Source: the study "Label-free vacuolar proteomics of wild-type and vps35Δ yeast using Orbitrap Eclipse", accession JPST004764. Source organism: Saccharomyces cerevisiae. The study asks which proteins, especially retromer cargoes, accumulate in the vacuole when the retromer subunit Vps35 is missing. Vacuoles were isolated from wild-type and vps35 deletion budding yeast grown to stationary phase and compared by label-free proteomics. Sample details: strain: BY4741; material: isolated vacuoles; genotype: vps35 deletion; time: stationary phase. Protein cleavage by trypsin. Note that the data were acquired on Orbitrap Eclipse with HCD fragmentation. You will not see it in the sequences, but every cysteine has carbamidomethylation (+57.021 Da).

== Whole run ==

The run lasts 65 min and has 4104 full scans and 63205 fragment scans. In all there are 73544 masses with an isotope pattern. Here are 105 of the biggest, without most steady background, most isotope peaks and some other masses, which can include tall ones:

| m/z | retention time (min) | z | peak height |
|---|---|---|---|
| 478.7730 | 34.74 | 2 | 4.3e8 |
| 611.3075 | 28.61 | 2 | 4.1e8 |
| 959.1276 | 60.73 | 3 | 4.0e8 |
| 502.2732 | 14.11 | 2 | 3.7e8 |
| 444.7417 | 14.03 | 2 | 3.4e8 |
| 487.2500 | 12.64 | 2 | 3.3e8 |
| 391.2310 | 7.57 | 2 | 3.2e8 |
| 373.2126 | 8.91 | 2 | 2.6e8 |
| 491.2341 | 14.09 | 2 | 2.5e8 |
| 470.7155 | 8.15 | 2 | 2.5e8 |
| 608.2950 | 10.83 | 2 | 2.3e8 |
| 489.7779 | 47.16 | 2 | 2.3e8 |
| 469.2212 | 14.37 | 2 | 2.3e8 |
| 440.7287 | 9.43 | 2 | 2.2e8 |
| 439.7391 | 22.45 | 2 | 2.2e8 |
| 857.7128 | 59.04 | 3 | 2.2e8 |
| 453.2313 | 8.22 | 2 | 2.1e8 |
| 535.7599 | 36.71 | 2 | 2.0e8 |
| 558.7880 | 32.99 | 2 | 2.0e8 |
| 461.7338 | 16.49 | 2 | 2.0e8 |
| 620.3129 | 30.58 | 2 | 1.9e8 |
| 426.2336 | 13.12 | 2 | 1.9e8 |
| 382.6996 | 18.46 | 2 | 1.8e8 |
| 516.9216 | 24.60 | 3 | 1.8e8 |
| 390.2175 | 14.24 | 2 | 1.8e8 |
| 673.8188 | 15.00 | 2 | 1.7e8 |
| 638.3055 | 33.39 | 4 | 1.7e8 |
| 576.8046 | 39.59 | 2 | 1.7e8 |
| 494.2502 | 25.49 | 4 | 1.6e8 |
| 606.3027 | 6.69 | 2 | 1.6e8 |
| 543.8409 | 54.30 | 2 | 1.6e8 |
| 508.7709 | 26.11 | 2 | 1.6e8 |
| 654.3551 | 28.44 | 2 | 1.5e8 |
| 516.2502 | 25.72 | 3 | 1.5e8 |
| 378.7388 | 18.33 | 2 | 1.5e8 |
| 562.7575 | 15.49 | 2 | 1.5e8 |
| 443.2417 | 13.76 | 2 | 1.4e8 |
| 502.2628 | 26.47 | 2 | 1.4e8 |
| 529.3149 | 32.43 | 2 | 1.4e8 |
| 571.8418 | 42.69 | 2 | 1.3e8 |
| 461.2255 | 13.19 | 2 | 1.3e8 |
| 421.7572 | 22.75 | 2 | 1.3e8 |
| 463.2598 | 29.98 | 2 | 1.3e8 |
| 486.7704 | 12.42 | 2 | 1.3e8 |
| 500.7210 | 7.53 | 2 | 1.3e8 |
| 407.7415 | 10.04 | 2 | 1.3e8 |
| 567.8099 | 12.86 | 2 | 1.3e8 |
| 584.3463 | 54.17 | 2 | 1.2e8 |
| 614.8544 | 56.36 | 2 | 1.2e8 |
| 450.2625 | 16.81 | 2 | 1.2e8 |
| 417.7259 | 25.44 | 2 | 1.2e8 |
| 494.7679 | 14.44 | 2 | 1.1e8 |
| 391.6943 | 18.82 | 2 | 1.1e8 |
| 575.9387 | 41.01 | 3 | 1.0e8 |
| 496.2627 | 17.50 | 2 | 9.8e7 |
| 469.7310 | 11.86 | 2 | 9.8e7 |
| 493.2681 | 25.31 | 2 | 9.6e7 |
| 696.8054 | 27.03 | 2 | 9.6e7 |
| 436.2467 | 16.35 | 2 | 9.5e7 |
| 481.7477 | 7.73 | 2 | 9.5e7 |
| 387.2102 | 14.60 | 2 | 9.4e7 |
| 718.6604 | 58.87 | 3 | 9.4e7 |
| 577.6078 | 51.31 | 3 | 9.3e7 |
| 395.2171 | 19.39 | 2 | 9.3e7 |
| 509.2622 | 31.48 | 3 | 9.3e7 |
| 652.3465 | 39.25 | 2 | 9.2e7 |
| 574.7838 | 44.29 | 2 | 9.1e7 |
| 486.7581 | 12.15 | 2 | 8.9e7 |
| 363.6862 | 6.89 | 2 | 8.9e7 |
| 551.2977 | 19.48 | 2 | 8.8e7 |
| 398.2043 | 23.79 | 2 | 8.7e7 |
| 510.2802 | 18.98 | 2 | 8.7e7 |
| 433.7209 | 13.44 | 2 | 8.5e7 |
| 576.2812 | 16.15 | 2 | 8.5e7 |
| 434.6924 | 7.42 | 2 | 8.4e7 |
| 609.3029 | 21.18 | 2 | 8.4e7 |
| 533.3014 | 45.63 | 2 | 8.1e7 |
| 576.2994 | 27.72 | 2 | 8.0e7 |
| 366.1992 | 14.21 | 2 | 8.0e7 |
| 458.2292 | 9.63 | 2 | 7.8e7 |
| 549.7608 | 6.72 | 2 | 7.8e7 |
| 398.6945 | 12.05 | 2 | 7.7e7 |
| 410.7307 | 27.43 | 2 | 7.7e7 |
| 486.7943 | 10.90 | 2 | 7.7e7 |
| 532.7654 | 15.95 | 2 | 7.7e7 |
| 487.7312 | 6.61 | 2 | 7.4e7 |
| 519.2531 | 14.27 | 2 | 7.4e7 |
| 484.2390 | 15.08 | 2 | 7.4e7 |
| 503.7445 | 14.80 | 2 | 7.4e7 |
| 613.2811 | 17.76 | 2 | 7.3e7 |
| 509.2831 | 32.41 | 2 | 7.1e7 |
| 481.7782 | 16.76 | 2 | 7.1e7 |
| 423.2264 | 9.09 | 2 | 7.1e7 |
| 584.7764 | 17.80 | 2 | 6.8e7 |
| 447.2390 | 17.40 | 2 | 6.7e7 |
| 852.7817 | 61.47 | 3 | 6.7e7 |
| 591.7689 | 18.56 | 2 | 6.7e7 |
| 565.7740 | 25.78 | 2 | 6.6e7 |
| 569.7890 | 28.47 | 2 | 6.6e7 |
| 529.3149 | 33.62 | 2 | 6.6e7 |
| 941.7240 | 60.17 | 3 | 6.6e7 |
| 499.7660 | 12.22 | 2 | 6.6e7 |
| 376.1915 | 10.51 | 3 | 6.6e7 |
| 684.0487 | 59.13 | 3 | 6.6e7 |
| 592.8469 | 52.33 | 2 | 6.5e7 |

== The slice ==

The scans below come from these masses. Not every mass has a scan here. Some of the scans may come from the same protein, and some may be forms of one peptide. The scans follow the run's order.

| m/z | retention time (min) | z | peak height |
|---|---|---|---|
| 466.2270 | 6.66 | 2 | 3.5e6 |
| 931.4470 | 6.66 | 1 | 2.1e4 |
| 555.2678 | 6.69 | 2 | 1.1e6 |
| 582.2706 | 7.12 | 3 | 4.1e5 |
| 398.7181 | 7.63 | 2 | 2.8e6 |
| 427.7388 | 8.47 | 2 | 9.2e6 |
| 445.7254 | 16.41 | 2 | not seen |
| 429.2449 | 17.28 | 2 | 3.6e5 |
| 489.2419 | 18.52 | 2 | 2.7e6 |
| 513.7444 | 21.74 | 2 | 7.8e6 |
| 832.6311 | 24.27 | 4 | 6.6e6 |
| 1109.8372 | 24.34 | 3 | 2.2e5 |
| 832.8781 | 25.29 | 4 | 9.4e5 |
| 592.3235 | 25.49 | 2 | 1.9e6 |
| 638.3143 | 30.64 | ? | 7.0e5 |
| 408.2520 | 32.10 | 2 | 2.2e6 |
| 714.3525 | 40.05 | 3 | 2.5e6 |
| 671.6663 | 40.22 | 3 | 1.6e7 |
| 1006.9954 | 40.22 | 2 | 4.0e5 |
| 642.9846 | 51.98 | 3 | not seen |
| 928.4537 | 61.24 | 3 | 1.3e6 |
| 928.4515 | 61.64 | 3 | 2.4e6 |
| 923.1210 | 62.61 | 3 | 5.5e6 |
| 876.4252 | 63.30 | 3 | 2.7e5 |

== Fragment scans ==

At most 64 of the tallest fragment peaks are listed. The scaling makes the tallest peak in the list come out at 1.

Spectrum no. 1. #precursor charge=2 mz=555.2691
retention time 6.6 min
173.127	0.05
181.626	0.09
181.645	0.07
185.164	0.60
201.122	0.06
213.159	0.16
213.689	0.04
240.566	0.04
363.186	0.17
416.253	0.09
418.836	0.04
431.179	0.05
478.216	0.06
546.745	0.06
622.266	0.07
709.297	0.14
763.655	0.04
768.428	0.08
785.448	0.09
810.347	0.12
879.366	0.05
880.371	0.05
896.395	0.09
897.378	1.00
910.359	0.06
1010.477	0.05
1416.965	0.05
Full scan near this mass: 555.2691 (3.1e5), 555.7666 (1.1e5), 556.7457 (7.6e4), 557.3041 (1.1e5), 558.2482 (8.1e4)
Best match: VISTSGSN[+0.9840]SEK - 99%
Ions assigned: 173.127 is internal IS-CO; 185.164 is a2+; 201.122 is internal IS; 213.159 is b2+; 363.186 is y3+; 478.216 is y4+; 622.266 is y6+; 709.297 is y7+; 810.347 is y8+; 879.366 is y9-H2O+; 880.371 is y9-H2O+ iso1; 897.378 is y9+

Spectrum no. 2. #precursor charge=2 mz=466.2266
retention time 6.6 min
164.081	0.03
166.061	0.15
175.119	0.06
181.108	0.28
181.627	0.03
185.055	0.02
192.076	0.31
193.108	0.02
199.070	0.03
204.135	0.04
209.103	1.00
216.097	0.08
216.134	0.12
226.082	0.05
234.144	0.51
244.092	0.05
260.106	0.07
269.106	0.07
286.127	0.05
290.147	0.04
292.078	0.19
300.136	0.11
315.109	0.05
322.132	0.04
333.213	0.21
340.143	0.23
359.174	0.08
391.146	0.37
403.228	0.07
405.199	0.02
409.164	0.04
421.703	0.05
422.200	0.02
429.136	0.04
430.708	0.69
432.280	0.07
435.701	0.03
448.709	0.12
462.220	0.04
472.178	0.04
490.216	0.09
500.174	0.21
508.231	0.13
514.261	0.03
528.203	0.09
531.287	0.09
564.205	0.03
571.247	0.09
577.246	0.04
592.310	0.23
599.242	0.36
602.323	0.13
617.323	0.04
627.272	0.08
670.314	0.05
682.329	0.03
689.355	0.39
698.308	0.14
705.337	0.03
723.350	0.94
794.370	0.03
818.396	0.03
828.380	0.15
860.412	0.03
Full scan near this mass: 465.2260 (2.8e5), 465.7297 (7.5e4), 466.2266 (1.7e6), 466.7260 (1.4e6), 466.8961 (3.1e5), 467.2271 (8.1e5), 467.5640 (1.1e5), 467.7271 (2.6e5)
Best match: AHMCVVSK - 99%
Ions assigned: 181.108 is a2+; 209.103 is b2+; 216.134 is y2-H2O+; 234.144 is y2+; 260.106 is internal CV; 269.106 is internal HM; 292.078 is internal MC; 322.132 is b3-H2O+; 333.213 is y3+; 340.143 is b3+; 359.174 is internal CVV; 391.146 is internal MCV; 421.703 is y7-H2O++; 422.200 is y7-NH3++; 429.136 is internal HMC; 430.708 is y7++; 432.280 is y4+; 472.178 is a4+; 490.216 is internal MCVV; 500.174 is b4+; 528.203 is internal HMCV; 571.247 is a5+; 592.310 is y5+; 599.242 is b5+; 670.314 is a6+; 698.308 is b6+; 705.337 is y6-H2O+; 723.350 is y6+; 860.412 is y7+
Further peaks fit a co-eluting peptide: NESAQIDR, charge 2, m/z 466.72; its peaks: 175.119 is y1+; 244.092 is b2+; 290.147 is y2+; 403.228 is y3+; 531.287 is y4+; 602.323 is y5+; 689.355 is y6+; 818.396 is y7+

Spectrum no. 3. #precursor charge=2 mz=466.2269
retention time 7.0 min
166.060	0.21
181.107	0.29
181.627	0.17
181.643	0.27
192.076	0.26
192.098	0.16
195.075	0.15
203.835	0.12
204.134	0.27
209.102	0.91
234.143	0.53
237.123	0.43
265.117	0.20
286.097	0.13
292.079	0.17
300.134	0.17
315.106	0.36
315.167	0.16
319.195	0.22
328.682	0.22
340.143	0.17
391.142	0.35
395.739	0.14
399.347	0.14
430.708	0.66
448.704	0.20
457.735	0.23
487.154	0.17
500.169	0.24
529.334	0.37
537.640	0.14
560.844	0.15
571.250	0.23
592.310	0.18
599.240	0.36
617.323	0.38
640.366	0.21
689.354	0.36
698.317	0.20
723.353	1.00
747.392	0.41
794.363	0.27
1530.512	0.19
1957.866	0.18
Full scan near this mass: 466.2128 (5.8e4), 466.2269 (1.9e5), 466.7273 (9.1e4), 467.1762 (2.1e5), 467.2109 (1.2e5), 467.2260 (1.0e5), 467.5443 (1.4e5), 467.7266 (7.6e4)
The same precursor as scan 2 and at about the same time. The peaks in common include scan 2's b3+, b4+, b5+, b6+, y2+, y5+, y6+ and y7++.
Best match: AHMCVVSK - 99%
Ions assigned: 181.107 is a2+; 209.102 is b2+; 234.143 is y2+; 340.143 is b3+; 391.142 is internal MCV; 430.708 is y7++; 500.169 is b4+; 571.250 is a5+; 592.310 is y5+; 599.240 is b5+; 698.317 is b6+; 723.353 is y6+

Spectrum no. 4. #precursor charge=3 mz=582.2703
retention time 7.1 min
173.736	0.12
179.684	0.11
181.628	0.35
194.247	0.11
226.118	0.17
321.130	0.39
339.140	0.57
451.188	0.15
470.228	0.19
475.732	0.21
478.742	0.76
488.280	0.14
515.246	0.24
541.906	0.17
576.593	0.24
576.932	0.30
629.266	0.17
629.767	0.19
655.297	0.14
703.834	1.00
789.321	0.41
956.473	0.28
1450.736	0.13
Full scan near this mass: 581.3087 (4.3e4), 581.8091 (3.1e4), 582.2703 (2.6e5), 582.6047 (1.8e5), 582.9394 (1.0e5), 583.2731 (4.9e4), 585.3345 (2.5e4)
Best match: SNHPSEHPQQDLNNK - 60%; other - 40%
Ions assigned: 226.118 is internal PQ; 321.130 is b3-H2O+; 339.140 is b3+; 451.188 is internal HPSE; 470.228 is y8-NH3++; 478.742 is y8++; 488.280 is y4+; 515.246 is y13+++; 576.593 is prec-NH3+++; 576.932 is prec-NH3+++ iso1; 629.266 is b11++; 629.767 is b11++ iso1; 703.834 is y12++; 789.321 is b7+; 956.473 is y8+

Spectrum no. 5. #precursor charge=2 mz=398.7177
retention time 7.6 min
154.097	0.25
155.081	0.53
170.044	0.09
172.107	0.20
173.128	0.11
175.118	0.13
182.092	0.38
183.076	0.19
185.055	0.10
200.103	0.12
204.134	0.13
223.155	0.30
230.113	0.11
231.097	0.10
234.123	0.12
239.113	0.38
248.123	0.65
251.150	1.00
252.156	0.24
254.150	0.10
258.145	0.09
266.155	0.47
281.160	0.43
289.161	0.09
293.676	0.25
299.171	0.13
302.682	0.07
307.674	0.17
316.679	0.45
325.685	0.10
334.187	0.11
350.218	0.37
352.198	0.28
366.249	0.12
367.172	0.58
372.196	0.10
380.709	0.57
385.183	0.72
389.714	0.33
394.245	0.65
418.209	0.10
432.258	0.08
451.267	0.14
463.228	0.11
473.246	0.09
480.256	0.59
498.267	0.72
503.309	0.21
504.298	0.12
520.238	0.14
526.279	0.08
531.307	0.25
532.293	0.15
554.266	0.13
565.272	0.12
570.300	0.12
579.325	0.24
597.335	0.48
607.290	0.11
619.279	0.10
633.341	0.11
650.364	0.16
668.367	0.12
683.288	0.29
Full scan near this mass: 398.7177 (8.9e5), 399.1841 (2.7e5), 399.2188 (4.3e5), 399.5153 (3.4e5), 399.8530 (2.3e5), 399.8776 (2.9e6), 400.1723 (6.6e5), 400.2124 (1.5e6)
Best match: QAVLHTQ - 99%
Ions assigned: 172.107 is a2+; 182.092 is b2-H2O+; 183.076 is b2-NH3+; 200.103 is b2+; 223.155 is internal LH-CO; 230.113 is y2-H2O+; 231.097 is y2-NH3+; 239.113 is internal HT; 248.123 is y2+; 251.150 is internal LH; 266.155 is b5-H2O++; 281.160 is b3-H2O+; 299.171 is b3+; 316.679 is b6-H2O++; 325.685 is b6++; 334.187 is internal LHT-H2O; 350.218 is internal VLH; 352.198 is internal LHT; 367.172 is y3-H2O+; 385.183 is y3+; 389.714 is prec-H2O++; 394.245 is b4-H2O+; 451.267 is internal VLHT; 480.256 is y4-H2O+; 498.267 is y4+; 531.307 is b5-H2O+; 532.293 is b5-NH3+; 579.325 is y5-H2O+; 597.335 is y5+; 633.341 is b6-NH3+; 650.364 is b6+; 668.367 is y6+

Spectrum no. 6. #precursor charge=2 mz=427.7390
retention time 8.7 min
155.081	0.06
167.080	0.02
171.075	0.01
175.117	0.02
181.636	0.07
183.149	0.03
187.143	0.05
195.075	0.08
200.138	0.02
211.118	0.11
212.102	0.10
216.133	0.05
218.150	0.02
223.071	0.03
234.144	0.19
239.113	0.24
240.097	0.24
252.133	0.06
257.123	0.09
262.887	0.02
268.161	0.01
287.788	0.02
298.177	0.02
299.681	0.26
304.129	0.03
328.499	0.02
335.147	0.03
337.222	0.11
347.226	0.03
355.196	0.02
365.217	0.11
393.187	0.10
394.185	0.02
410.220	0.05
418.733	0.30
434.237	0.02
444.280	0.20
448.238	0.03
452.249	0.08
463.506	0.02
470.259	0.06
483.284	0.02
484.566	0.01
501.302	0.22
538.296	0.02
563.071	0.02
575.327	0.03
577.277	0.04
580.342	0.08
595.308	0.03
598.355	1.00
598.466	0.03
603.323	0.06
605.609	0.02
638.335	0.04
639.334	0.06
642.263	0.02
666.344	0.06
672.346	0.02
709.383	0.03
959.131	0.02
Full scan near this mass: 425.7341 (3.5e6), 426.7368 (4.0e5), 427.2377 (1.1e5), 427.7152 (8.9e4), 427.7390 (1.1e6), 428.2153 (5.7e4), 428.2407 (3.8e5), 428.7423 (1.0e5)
Best match: QQPGPLSK - 99%
Ions assigned: 155.081 is internal PG; 216.133 is y2-H2O+; 234.144 is y2+; 239.113 is b2-H2O+; 240.097 is b2-NH3+; 252.133 is internal PGP; 257.123 is b2+; 298.177 is internal PLS; 299.681 is y6++; 347.226 is y3+; 355.196 is y7-NH3++; 365.217 is internal PGPL; 393.187 is b4-H2O+; 418.733 is prec-H2O++; 444.280 is y4+; 452.249 is internal PGPLS; 501.302 is y5+; 580.342 is y6-H2O+; 598.355 is y6+; 603.323 is b6-H2O+; 709.383 is y7-NH3+

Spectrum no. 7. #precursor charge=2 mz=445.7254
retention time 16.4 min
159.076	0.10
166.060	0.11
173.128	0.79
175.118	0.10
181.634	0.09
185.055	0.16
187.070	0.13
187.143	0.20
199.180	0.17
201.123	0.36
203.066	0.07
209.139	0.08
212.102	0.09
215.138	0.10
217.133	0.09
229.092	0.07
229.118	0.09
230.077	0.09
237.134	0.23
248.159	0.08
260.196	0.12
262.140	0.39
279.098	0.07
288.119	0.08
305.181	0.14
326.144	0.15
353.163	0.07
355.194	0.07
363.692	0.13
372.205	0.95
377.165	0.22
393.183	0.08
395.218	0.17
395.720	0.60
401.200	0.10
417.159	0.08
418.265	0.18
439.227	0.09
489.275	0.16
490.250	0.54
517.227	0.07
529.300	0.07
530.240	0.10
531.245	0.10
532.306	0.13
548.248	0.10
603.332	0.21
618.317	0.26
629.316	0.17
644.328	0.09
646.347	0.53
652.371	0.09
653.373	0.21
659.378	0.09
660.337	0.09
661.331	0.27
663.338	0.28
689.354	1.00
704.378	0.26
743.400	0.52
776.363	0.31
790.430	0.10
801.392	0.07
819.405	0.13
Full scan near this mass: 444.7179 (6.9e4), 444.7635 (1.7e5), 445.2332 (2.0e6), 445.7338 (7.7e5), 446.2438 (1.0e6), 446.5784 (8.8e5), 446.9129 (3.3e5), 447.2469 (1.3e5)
Best match: ADTILDDK - 99%
Ions assigned: 159.076 is a2+; 187.070 is b2+; 262.140 is y2+; 288.119 is b3+; 377.165 is y3+; 401.200 is b4+; 490.250 is y4+; 603.332 is y5+; 629.316 is b6+; 704.378 is y6+; 801.392 is y7-H2O+; 819.405 is y7+

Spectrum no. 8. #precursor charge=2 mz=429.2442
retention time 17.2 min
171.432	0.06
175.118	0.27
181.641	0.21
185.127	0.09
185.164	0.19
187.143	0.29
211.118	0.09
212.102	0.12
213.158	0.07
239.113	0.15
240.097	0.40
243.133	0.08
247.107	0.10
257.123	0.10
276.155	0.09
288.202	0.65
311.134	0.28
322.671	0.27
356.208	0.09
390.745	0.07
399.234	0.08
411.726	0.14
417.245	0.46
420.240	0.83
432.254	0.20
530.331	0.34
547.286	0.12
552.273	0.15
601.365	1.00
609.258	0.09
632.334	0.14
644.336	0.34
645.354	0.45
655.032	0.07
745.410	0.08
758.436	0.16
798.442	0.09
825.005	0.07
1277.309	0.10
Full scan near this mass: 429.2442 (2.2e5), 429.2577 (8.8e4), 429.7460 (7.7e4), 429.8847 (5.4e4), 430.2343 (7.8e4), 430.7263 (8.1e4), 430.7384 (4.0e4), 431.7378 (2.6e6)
Best match: QQALELR - 99%
Ions assigned: 175.118 is y1+; 185.127 is internal AL; 239.113 is b2-H2O+; 240.097 is b2-NH3+; 243.133 is internal LE; 257.123 is b2+; 288.202 is y2+; 311.134 is b3-NH3+; 356.208 is y6-H2O++; 399.234 is y3-H2O+; 417.245 is y3+; 420.240 is prec-H2O++; 530.331 is y4+; 552.273 is b5-H2O+; 601.365 is y5+

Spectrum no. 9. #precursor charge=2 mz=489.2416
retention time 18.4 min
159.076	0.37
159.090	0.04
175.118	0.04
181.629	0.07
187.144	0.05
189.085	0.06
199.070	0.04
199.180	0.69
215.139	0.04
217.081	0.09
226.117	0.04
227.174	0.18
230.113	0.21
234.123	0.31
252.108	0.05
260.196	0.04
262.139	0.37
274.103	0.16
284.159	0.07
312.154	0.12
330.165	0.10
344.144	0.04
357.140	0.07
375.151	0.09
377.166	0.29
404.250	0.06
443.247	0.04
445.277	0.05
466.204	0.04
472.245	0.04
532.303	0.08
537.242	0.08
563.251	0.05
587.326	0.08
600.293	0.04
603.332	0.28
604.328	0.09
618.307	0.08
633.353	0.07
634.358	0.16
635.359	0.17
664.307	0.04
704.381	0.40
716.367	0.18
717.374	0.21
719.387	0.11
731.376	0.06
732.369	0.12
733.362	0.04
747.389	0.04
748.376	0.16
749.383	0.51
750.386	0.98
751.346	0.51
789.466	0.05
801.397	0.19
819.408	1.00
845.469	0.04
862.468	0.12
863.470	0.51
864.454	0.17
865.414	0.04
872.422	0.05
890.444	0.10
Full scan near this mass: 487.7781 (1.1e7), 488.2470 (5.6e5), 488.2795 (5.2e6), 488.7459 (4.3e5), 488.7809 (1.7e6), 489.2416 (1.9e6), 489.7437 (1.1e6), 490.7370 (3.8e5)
Relative to scan 7, the neutral mass is about 87.03 Da heavier. Recurring here: that scan's y2+, y3+, y5+, y6+ and y7+. Moved by the same mass: that scan's b2+ to 274.103 (b3+ here), b3+ to 375.151 (b4+ here).
Best match: SADTILDDK - 99%
Ions assigned: 159.076 is b2+; 262.139 is y2+; 274.103 is b3+; 312.154 is internal DTI-H2O; 330.165 is internal DTI; 344.144 is internal LDD; 357.140 is b4-H2O+; 375.151 is b4+; 377.166 is y3+; 443.247 is internal DTIL; 603.332 is y5+; 704.381 is y6+; 801.397 is y7-H2O+; 819.408 is y7+; 890.444 is y8+

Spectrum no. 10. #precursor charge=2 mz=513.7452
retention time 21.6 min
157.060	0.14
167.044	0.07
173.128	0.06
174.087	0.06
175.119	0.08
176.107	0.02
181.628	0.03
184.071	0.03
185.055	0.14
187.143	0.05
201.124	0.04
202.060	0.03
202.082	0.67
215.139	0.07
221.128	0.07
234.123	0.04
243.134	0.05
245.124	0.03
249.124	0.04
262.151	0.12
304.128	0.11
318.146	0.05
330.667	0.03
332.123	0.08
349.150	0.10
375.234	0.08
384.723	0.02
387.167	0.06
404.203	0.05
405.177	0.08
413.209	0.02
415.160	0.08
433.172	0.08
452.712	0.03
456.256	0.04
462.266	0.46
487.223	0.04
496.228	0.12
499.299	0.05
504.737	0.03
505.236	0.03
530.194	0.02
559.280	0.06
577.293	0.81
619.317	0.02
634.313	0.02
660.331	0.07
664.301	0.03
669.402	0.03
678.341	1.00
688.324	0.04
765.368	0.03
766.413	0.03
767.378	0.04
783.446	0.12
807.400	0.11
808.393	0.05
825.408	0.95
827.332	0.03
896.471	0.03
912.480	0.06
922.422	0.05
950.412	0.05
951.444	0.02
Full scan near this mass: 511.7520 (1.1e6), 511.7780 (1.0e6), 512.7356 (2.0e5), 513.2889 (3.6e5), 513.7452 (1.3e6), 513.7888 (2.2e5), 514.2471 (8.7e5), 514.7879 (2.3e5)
Best match: SNFTDSLSR - 99%
Ions assigned: 173.128 is internal SL-CO; 174.087 is a2+; 175.119 is y1+; 184.071 is b2-H2O+; 185.055 is b2-NH3+; 201.124 is internal SL; 202.082 is b2+; 221.128 is internal FT-CO; 245.124 is y2-NH3+; 249.124 is internal FT; 262.151 is y2+; 330.667 is y6-H2O++; 332.123 is b3-NH3+; 349.150 is b3+; 375.234 is y3+; 404.203 is y7-H2O++; 413.209 is y7++; 433.172 is b4-NH3+; 462.266 is y4+; 504.737 is prec-H2O++; 505.236 is prec-NH3++; 559.280 is y5-H2O+; 577.293 is y5+; 660.331 is y6-H2O+; 678.341 is y6+; 807.400 is y7-H2O+; 825.408 is y7+; 922.422 is y8-NH3+

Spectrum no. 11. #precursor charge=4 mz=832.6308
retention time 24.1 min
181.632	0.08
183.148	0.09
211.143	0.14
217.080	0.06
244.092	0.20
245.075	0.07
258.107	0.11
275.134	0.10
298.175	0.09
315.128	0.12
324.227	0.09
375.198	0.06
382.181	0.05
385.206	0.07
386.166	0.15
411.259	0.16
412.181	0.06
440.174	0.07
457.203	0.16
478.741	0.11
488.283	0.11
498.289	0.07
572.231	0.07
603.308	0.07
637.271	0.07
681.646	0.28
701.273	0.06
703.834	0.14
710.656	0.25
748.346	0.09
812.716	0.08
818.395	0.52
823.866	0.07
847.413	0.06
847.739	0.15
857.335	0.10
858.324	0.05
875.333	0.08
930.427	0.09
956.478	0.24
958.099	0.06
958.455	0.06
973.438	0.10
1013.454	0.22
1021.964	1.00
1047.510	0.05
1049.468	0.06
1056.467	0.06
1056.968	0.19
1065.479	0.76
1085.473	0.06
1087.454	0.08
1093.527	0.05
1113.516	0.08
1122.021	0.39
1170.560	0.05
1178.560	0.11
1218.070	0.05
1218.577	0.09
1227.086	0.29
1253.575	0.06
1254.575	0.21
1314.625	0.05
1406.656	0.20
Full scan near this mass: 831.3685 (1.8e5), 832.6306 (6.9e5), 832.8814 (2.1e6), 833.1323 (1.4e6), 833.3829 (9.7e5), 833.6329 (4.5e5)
Best match: AADQADESSPLLSPSNSNHPSEHPQQDLNNK - 99%
Ions assigned: 183.148 is internal PL-CO; 211.143 is internal PL; 217.080 is internal ES; 244.092 is internal DQ; 245.075 is internal DE; 258.107 is b3+; 298.175 is internal SPL; 315.128 is internal ADQ; 324.227 is internal PLL; 375.198 is y3+; 385.206 is internal SSPL; 386.166 is b4+; 411.259 is internal SPLL; 440.174 is b5-NH3+; 457.203 is b5+; 478.741 is y8++; 488.283 is y4+; 572.231 is b6+; 603.308 is y5+; 637.271 is internal PSNSNH; 681.646 is y18+++; 701.273 is b7+; 703.834 is y12++; 710.656 is y19+++; 748.346 is y20+++; 818.395 is y22+++; 847.413 is y23+++; 875.333 is b9+; 956.478 is y8+; 973.438 is y17++; 1013.454 is y18-NH3++; 1021.964 is y18++; 1056.467 is y19-H2O++; 1056.968 is y19-NH3++; 1065.479 is y19++; 1085.473 is b11+; 1093.527 is y9+; 1113.516 is y20-NH3++; 1122.021 is y20++; 1178.560 is y21++; 1218.577 is y22-NH3++; 1227.086 is y22++; 1406.656 is y12+

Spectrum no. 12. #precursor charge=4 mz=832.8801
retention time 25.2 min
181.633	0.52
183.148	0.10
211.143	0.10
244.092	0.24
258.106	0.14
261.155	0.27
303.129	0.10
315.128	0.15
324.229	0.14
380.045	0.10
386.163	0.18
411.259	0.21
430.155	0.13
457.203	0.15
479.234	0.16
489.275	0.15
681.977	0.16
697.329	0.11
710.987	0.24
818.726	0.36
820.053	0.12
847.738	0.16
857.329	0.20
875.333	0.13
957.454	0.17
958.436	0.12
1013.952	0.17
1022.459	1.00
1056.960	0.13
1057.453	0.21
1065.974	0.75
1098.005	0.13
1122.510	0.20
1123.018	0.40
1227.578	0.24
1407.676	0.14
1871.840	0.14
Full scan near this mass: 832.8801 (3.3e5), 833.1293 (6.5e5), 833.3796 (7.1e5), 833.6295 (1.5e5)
Relative to scan 11, the neutral mass is about 1.00 Da heavier. Recurring here: that scan's b3+, b4+, b5+ and b9+. Moved by the same mass, divided by the ion's charge: that scan's y4+ to 489.275, y8+ to 957.454, y8++ to 479.234, y12+ to 1407.676, y18++ to 1022.459.
Best match: AADQADESSPLLSPSNSNHPSEHPQQDLN[+0.9840]NK - 75%; other - 25%
Ions assigned: 183.148 is internal PL-CO; 211.143 is internal PL; 244.092 is internal DQ; 258.106 is b3+; 261.155 is y2+; 315.128 is internal ADQ; 324.229 is internal PLL; 386.163 is b4+; 411.259 is internal SPLL; 430.155 is internal DQAD; 457.203 is b5+; 479.234 is y8++; 489.275 is y4+; 681.977 is y18+++; 710.987 is y19+++; 818.726 is y22+++; 847.738 is y23+++; 857.329 is b9-H2O+; 875.333 is b9+; 957.454 is y8+; 1013.952 is y18-NH3++; 1022.459 is y18++; 1056.960 is y19-H2O++; 1057.453 is y19-NH3++; 1065.974 is y19++; 1122.510 is y20++; 1123.018 is y20++ iso1; 1227.578 is y22++; 1407.676 is y12+

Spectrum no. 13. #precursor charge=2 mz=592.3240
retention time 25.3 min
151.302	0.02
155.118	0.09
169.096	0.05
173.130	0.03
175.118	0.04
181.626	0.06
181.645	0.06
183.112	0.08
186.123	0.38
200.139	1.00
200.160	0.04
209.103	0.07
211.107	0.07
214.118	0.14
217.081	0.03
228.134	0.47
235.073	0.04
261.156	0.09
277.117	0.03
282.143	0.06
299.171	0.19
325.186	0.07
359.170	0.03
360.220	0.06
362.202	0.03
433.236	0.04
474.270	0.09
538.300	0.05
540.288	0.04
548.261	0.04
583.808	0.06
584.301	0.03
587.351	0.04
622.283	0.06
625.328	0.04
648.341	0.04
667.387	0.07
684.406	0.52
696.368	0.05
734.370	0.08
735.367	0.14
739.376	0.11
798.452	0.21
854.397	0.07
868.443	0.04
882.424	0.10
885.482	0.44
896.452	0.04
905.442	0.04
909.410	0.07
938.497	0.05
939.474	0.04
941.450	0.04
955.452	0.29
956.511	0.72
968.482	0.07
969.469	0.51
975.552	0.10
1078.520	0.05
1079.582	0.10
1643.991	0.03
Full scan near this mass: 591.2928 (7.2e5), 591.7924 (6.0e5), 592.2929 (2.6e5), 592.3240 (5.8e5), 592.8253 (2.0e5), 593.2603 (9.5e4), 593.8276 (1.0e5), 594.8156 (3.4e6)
Best match: NLASNPLNVNK - 99%
Ions assigned: 186.123 is internal NV-CO; 200.139 is a2+; 211.107 is b2-NH3+; 214.118 is internal NV; 228.134 is b2+; 261.156 is y2+; 282.143 is b3-NH3+; 299.171 is b3+; 325.186 is internal NPL; 360.220 is y3+; 474.270 is y4+; 538.300 is internal PLNVN; 583.808 is prec-NH3++; 587.351 is y5+; 667.387 is y6-NH3+; 684.406 is y6+; 798.452 is y7+; 868.443 is y8-NH3+; 885.482 is y8+; 938.497 is y9-H2O+; 939.474 is y9-NH3+; 956.511 is y9+

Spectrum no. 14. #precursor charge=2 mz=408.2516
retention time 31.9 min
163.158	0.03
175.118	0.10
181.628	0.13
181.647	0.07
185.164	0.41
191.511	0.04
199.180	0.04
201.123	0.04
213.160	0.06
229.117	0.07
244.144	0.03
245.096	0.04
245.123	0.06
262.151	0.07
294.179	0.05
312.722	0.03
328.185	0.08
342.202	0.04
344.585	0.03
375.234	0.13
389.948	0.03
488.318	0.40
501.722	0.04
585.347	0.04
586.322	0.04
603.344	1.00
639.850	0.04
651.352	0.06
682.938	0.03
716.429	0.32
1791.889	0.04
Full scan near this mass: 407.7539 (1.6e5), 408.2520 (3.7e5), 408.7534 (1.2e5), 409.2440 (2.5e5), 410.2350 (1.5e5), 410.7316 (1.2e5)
Best match: VLDLISR - 99%
Ions assigned: 175.118 is y1+; 185.164 is a2+; 201.123 is internal IS; 213.160 is b2+; 229.117 is internal LD; 244.144 is y2-H2O+; 245.123 is y2-NH3+; 262.151 is y2+; 328.185 is b3+; 342.202 is internal LDL; 375.234 is y3+; 488.318 is y4+; 586.322 is y5-NH3+; 603.344 is y5+; 716.429 is y6+

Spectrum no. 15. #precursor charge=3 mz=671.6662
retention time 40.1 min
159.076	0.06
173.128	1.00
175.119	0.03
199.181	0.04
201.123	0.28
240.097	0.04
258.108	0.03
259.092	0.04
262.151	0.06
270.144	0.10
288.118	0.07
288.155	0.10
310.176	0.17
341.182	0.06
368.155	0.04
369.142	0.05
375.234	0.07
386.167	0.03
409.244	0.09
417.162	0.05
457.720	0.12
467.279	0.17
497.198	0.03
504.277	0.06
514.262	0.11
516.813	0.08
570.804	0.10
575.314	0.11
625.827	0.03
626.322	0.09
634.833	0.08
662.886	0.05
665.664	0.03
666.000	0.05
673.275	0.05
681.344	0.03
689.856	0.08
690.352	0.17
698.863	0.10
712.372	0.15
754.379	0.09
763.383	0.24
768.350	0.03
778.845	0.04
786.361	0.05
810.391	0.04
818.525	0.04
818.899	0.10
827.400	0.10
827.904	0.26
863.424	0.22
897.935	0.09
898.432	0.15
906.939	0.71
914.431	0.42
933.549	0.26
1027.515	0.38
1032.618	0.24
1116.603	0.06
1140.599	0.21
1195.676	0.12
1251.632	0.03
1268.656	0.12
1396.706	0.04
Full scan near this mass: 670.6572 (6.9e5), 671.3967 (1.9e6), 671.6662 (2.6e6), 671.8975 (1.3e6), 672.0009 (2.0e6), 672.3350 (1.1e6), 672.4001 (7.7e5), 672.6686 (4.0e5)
Best match: SLSAEEQQLLSDHAELSR - 99%
Ions assigned: 159.076 is internal SA; 173.128 is a2+; 175.119 is y1+; 201.123 is b2+; 240.097 is internal EQ-H2O; 258.108 is internal EQ; 259.092 is internal EE; 262.151 is y2+; 270.144 is b3-H2O+; 288.118 is internal SAE; 288.155 is b3+; 341.182 is b4-H2O+; 368.155 is internal EQQ-H2O; 375.234 is y3+; 386.167 is internal EQQ; 417.162 is internal SAEE; 457.720 is y8++; 504.277 is y4+; 514.262 is y9++; 570.804 is y10++; 575.314 is y5+; 625.827 is y11-H2O++; 626.322 is y11-NH3++; 634.833 is y11++; 665.664 is prec-H2O+++; 666.000 is prec-H2O+++ iso1; 689.856 is y12-H2O++; 690.352 is y12-NH3++; 698.863 is y12++; 712.372 is y6+; 754.379 is y13-H2O++; 763.383 is y13++; 818.899 is y14-H2O++; 827.400 is y7+; 827.904 is y14++; 863.424 is y15++; 897.935 is y16-H2O++; 898.432 is y16-NH3++; 906.939 is y16++; 914.431 is y8+; 1027.515 is y9+; 1140.599 is y10+; 1251.632 is y11-NH3+; 1268.656 is y11+; 1396.706 is y12+

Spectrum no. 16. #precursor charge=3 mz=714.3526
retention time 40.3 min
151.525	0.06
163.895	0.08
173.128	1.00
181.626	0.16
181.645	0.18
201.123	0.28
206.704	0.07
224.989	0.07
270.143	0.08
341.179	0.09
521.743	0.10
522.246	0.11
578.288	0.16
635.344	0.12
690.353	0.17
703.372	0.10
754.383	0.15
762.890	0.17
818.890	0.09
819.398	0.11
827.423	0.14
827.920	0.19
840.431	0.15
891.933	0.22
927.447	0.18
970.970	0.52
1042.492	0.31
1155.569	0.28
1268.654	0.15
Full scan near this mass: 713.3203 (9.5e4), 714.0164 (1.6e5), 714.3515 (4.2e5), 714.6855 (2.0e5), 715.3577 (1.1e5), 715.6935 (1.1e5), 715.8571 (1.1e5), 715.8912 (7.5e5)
Relative to scan 15, the neutral mass is about 128.06 Da heavier. Recurring here: that scan's b2+. Shifted by that mass, divided by the ion's charge: that scan's y5+ to 703.372 (y6+ here), y6+ to 840.431 (y7+ here), y8+ to 1042.492 (y9+ here), y8++ to 521.743 (y9++ here), y9+ to 1155.569 (y10+ here).
Best match: SLSAEEQQLLSDHAELSRQ - 99%
Ions assigned: 173.128 is a2+; 201.123 is b2+; 270.143 is b3-H2O+; 341.179 is b4-H2O+; 521.743 is y9++; 522.246 is y9++ iso1; 578.288 is y10++; 690.353 is y12-NH3++; 703.372 is y6+; 754.383 is y13-NH3++; 762.890 is y13++; 818.890 is y14-NH3++; 819.398 is y14-NH3++ iso1; 827.423 is y14++; 827.920 is y14++ iso1; 840.431 is y7+; 891.933 is y15++; 927.447 is y16++; 970.970 is y17++; 1042.492 is y9+; 1155.569 is y10+; 1268.654 is y11+

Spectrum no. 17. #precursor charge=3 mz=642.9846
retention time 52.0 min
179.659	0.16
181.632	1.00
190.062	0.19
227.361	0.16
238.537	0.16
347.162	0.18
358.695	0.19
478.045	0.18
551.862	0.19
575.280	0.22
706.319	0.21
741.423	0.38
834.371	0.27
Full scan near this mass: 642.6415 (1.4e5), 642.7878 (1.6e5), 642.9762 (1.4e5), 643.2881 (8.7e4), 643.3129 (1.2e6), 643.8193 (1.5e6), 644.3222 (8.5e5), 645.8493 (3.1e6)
Best match: AHPDVLTVM[+15.9949]LQMLDDGR - 90%
Ions assigned: 347.162 is y3+; 358.695 is b7-H2O++; 575.280 is y5+; 706.319 is y6+; 834.371 is y7+

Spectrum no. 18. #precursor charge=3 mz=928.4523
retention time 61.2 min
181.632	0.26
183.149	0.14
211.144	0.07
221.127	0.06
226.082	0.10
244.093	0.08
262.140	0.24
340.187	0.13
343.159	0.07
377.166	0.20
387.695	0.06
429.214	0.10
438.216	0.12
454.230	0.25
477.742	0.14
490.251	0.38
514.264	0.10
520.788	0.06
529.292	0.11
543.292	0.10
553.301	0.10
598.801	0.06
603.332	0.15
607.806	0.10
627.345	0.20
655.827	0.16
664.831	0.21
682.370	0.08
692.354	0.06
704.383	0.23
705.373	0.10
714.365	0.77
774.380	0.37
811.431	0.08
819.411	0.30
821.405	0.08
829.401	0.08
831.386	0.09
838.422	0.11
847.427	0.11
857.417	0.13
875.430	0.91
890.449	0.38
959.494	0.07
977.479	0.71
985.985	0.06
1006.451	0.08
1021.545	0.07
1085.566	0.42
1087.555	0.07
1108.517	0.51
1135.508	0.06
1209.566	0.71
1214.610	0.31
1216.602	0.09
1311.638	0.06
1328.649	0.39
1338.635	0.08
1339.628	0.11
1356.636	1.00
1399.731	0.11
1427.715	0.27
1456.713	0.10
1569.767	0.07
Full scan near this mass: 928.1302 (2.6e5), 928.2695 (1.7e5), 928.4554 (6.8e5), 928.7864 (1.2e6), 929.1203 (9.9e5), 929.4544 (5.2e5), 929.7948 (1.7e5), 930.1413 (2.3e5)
Against scan 9, the neutral mass is about 1805.87 Da heavier. The peaks in common include scan 9's y2+, y3+, y5+, y6+, y7+ and y8+.
Best match: RVEEIM[+15.9949]TPIENVFTMSADTILDDK - 99%
Ions assigned: 183.149 is internal PI-CO; 211.144 is internal PI; 226.082 is internal EN-H2O; 244.093 is internal EN; 262.140 is y2+; 340.187 is internal PIE; 343.159 is internal ENV; 377.166 is y3+; 387.695 is b6++; 429.214 is b7-H2O++; 438.216 is b7++; 454.230 is internal PIEN; 477.742 is b8-H2O++; 490.251 is y4+; 514.264 is b4+; 543.292 is b9++; 553.301 is internal PIENV; 598.801 is b10-H2O++; 603.332 is y5+; 607.806 is b10++; 627.345 is b5+; 655.827 is b11-H2O++; 664.831 is b11++; 704.383 is y6+; 714.365 is b12++; 774.380 is b6+; 811.431 is b7-CH4SO+; 819.411 is y7+; 838.422 is b14++; 857.417 is b7-H2O+; 875.430 is b7+; 890.449 is y8+; 977.479 is y9+; 1085.566 is b9+; 1108.517 is y10+; 1209.566 is y11+; 1214.610 is b10+; 1311.638 is b11-NH3+; 1328.649 is b11+; 1338.635 is y12-H2O+; 1339.628 is y12-H2O+ iso1; 1356.636 is y12+; 1399.731 is a12+; 1427.715 is b12+

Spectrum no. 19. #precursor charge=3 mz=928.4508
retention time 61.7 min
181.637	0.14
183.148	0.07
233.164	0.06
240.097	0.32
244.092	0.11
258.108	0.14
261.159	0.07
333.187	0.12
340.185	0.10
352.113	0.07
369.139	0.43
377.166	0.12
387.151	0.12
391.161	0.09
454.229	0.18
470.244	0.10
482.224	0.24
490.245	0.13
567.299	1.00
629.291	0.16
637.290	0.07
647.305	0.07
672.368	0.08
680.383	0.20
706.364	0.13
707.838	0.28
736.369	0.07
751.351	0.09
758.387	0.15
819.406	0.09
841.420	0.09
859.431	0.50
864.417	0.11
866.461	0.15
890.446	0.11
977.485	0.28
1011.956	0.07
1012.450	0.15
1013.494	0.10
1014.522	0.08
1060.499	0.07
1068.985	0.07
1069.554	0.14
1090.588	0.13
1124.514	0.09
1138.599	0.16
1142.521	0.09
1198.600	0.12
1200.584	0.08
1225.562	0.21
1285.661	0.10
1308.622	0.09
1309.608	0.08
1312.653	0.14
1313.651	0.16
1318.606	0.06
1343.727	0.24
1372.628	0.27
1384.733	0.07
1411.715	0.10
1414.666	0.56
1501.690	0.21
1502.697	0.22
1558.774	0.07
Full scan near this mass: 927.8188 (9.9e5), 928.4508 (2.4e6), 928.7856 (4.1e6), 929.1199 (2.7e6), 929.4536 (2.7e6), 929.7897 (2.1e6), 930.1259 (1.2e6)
The same precursor as scan 18 and at about the same time. A modification may sit on another residue here, which would move the fragments between the two sites. The peaks in common include that scan's y3+, y4+, y7+, y8+ and y9+.
Best match: RVEEIMTPIENVFTM[+15.9949]SADTILDDK - 99%
Ions assigned: 340.185 is internal PIE; 377.166 is y3+; 454.229 is internal PIEN; 490.245 is y4+; 706.364 is b12++; 758.387 is b6+; 819.406 is y7+; 841.420 is b7-H2O+; 859.431 is b7+; 890.446 is y8+; 977.485 is y9+; 1013.494 is y18++; 1069.554 is b9+; 1124.514 is y10+; 1198.600 is b10+; 1225.562 is y11+; 1308.622 is y12-CH4SO+; 1312.653 is b11+; 1313.651 is b11+ iso1; 1372.628 is y12+; 1411.715 is b12+; 1558.774 is b13+

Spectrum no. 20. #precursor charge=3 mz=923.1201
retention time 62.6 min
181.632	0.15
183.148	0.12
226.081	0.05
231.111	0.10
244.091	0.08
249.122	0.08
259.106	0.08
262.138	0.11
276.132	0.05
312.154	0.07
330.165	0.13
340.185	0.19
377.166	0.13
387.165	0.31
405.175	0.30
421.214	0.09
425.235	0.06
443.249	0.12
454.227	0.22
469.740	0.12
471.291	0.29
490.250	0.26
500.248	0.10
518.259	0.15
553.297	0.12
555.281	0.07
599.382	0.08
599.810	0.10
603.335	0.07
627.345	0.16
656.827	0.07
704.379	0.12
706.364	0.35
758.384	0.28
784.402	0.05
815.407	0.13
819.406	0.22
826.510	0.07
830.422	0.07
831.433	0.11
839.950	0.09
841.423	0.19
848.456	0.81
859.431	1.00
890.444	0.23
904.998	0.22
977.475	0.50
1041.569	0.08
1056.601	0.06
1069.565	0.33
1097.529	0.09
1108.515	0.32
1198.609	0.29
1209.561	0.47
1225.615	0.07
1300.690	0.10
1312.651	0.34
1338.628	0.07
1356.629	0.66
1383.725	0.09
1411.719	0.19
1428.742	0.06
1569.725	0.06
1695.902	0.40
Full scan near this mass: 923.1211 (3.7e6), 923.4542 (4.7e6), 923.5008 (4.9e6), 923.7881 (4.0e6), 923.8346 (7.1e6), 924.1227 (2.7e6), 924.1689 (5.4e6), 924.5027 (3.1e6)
Relative to scan 19, the neutral mass is about 15.99 Da lighter. Shared peaks include scan 19's b11+, b12+, b12++, y3+, y4+, y7+, y8+ and y9+. Moved by the same mass: that scan's y10+ to 1108.515, y11+ to 1209.561, y12+ to 1356.629.
Best match: RVEEIMTPIENVFTMSADTILDDK - 99%
Ions assigned: 226.081 is internal EN-H2O; 244.091 is internal EN; 249.122 is b4-NH3++; 262.138 is y2+; 312.154 is internal DTI-H2O; 330.165 is internal DTI; 340.185 is internal PIE; 377.166 is y3+; 421.214 is b7-H2O++; 443.249 is internal DTIL; 454.227 is internal PIEN; 469.740 is b8-H2O++; 490.250 is y4+; 553.297 is internal PIENV; 599.810 is b10++; 603.335 is y5+; 627.345 is b5+; 656.827 is b11++; 704.379 is y6+; 706.364 is b12++; 758.384 is b6+; 819.406 is y7+; 830.422 is b14++; 831.433 is a7+; 841.423 is b7-H2O+; 859.431 is b7+; 890.444 is y8+; 977.475 is y9+; 1041.569 is a9+; 1069.565 is b9+; 1108.515 is y10+; 1198.609 is b10+; 1209.561 is y11+; 1312.651 is b11+; 1338.628 is y12-H2O+; 1356.629 is y12+; 1383.725 is a12+; 1411.719 is b12+

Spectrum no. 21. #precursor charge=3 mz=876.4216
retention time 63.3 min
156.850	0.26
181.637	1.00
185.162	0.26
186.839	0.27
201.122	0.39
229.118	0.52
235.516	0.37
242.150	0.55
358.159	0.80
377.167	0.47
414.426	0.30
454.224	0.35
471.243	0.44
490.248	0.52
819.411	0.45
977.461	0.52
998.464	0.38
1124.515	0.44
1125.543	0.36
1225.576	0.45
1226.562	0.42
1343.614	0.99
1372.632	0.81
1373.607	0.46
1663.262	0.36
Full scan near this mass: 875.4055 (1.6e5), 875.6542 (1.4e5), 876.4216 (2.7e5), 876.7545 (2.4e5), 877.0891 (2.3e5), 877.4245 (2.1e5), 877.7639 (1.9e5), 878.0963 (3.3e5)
Against scan 19, the neutral mass is about 156.09 Da lighter. Recurring here: scan 19's y3+, y4+, y7+, y10+, y11+ and y12+.
Best match: VEEIMTPIENVFTM[+15.9949]SADTILDDK - 90%
Ions assigned: 201.122 is a2+; 229.118 is b2+; 358.159 is b3+; 377.167 is y3+; 471.243 is b4+; 490.248 is y4+; 819.411 is y7+; 977.461 is y9+; 1124.515 is y10+; 1225.576 is y11+; 1372.632 is y12+

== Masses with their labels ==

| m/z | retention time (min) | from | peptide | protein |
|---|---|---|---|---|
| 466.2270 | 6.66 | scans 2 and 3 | AHMCVVSK | MAM3 |
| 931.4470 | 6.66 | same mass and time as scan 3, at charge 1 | AHMCVVSK | MAM3 |
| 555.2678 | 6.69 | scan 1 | VISTSGSN[+0.9840]SEK | MAM3 |
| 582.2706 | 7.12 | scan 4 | SNHPSEHPQQDLNNK (uncertain) | MAM3, if the peptide is right |
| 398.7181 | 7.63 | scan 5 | QAVLHTQ | MAM3 |
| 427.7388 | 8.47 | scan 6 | QQPGPLSK | MAM3 |
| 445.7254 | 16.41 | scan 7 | ADTILDDK | MAM3 |
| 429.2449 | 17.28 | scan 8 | QQALELR | HSP104 |
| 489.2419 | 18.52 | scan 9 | SADTILDDK | MAM3 |
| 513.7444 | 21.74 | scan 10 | SNFTDSLSR | MAM3 |
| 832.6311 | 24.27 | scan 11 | AADQADESSPLLSPSNSNHPSEHPQQDLNNK | MAM3 |
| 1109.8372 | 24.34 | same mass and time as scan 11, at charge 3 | AADQADESSPLLSPSNSNHPSEHPQQDLNNK | MAM3 |
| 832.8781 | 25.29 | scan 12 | AADQADESSPLLSPSNSNHPSEHPQQDLN[+0.9840]NK (uncertain) | MAM3, if the peptide is right |
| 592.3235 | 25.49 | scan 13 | NLASNPLNVNK | MAM3 |
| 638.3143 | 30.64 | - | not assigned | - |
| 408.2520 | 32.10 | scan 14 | VLDLISR | MAM3 |
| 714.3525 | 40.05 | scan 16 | SLSAEEQQLLSDHAELSRQ | MAM3 |
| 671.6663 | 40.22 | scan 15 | SLSAEEQQLLSDHAELSR | MAM3 |
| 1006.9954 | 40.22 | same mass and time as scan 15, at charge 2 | SLSAEEQQLLSDHAELSR | MAM3 |
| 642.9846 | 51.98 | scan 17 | AHPDVLTVM[+15.9949]LQMLDDGR | HSP104 |
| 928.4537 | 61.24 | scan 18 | RVEEIM[+15.9949]TPIENVFTMSADTILDDK | MAM3 |
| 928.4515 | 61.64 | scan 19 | RVEEIMTPIENVFTM[+15.9949]SADTILDDK | MAM3 |
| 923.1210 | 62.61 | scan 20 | RVEEIMTPIENVFTMSADTILDDK | MAM3 |
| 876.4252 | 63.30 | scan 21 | VEEIMTPIENVFTM[+15.9949]SADTILDDK | MAM3 |

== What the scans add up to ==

- Scans 1, 2, 3, 5, 6, 7, 9, 10, 11, 13, 14, 15, 16, 18, 19, 20 and 21: 14 peptides of Protein MAM3 (MAM3, Q12296). These scans cover residues 95-105, 111-117, 254-277, 350-357, 400-407, 427-457, 490-500, 536-560 and 683-691 of its 706 residues. Scans 4 and 12 may belong here too.
- Scans 8 and 17: 2 peptides of Heat shock protein 104 (HSP104, P31539). These scans cover residues 142-148 and 691-707 of its 908 residues.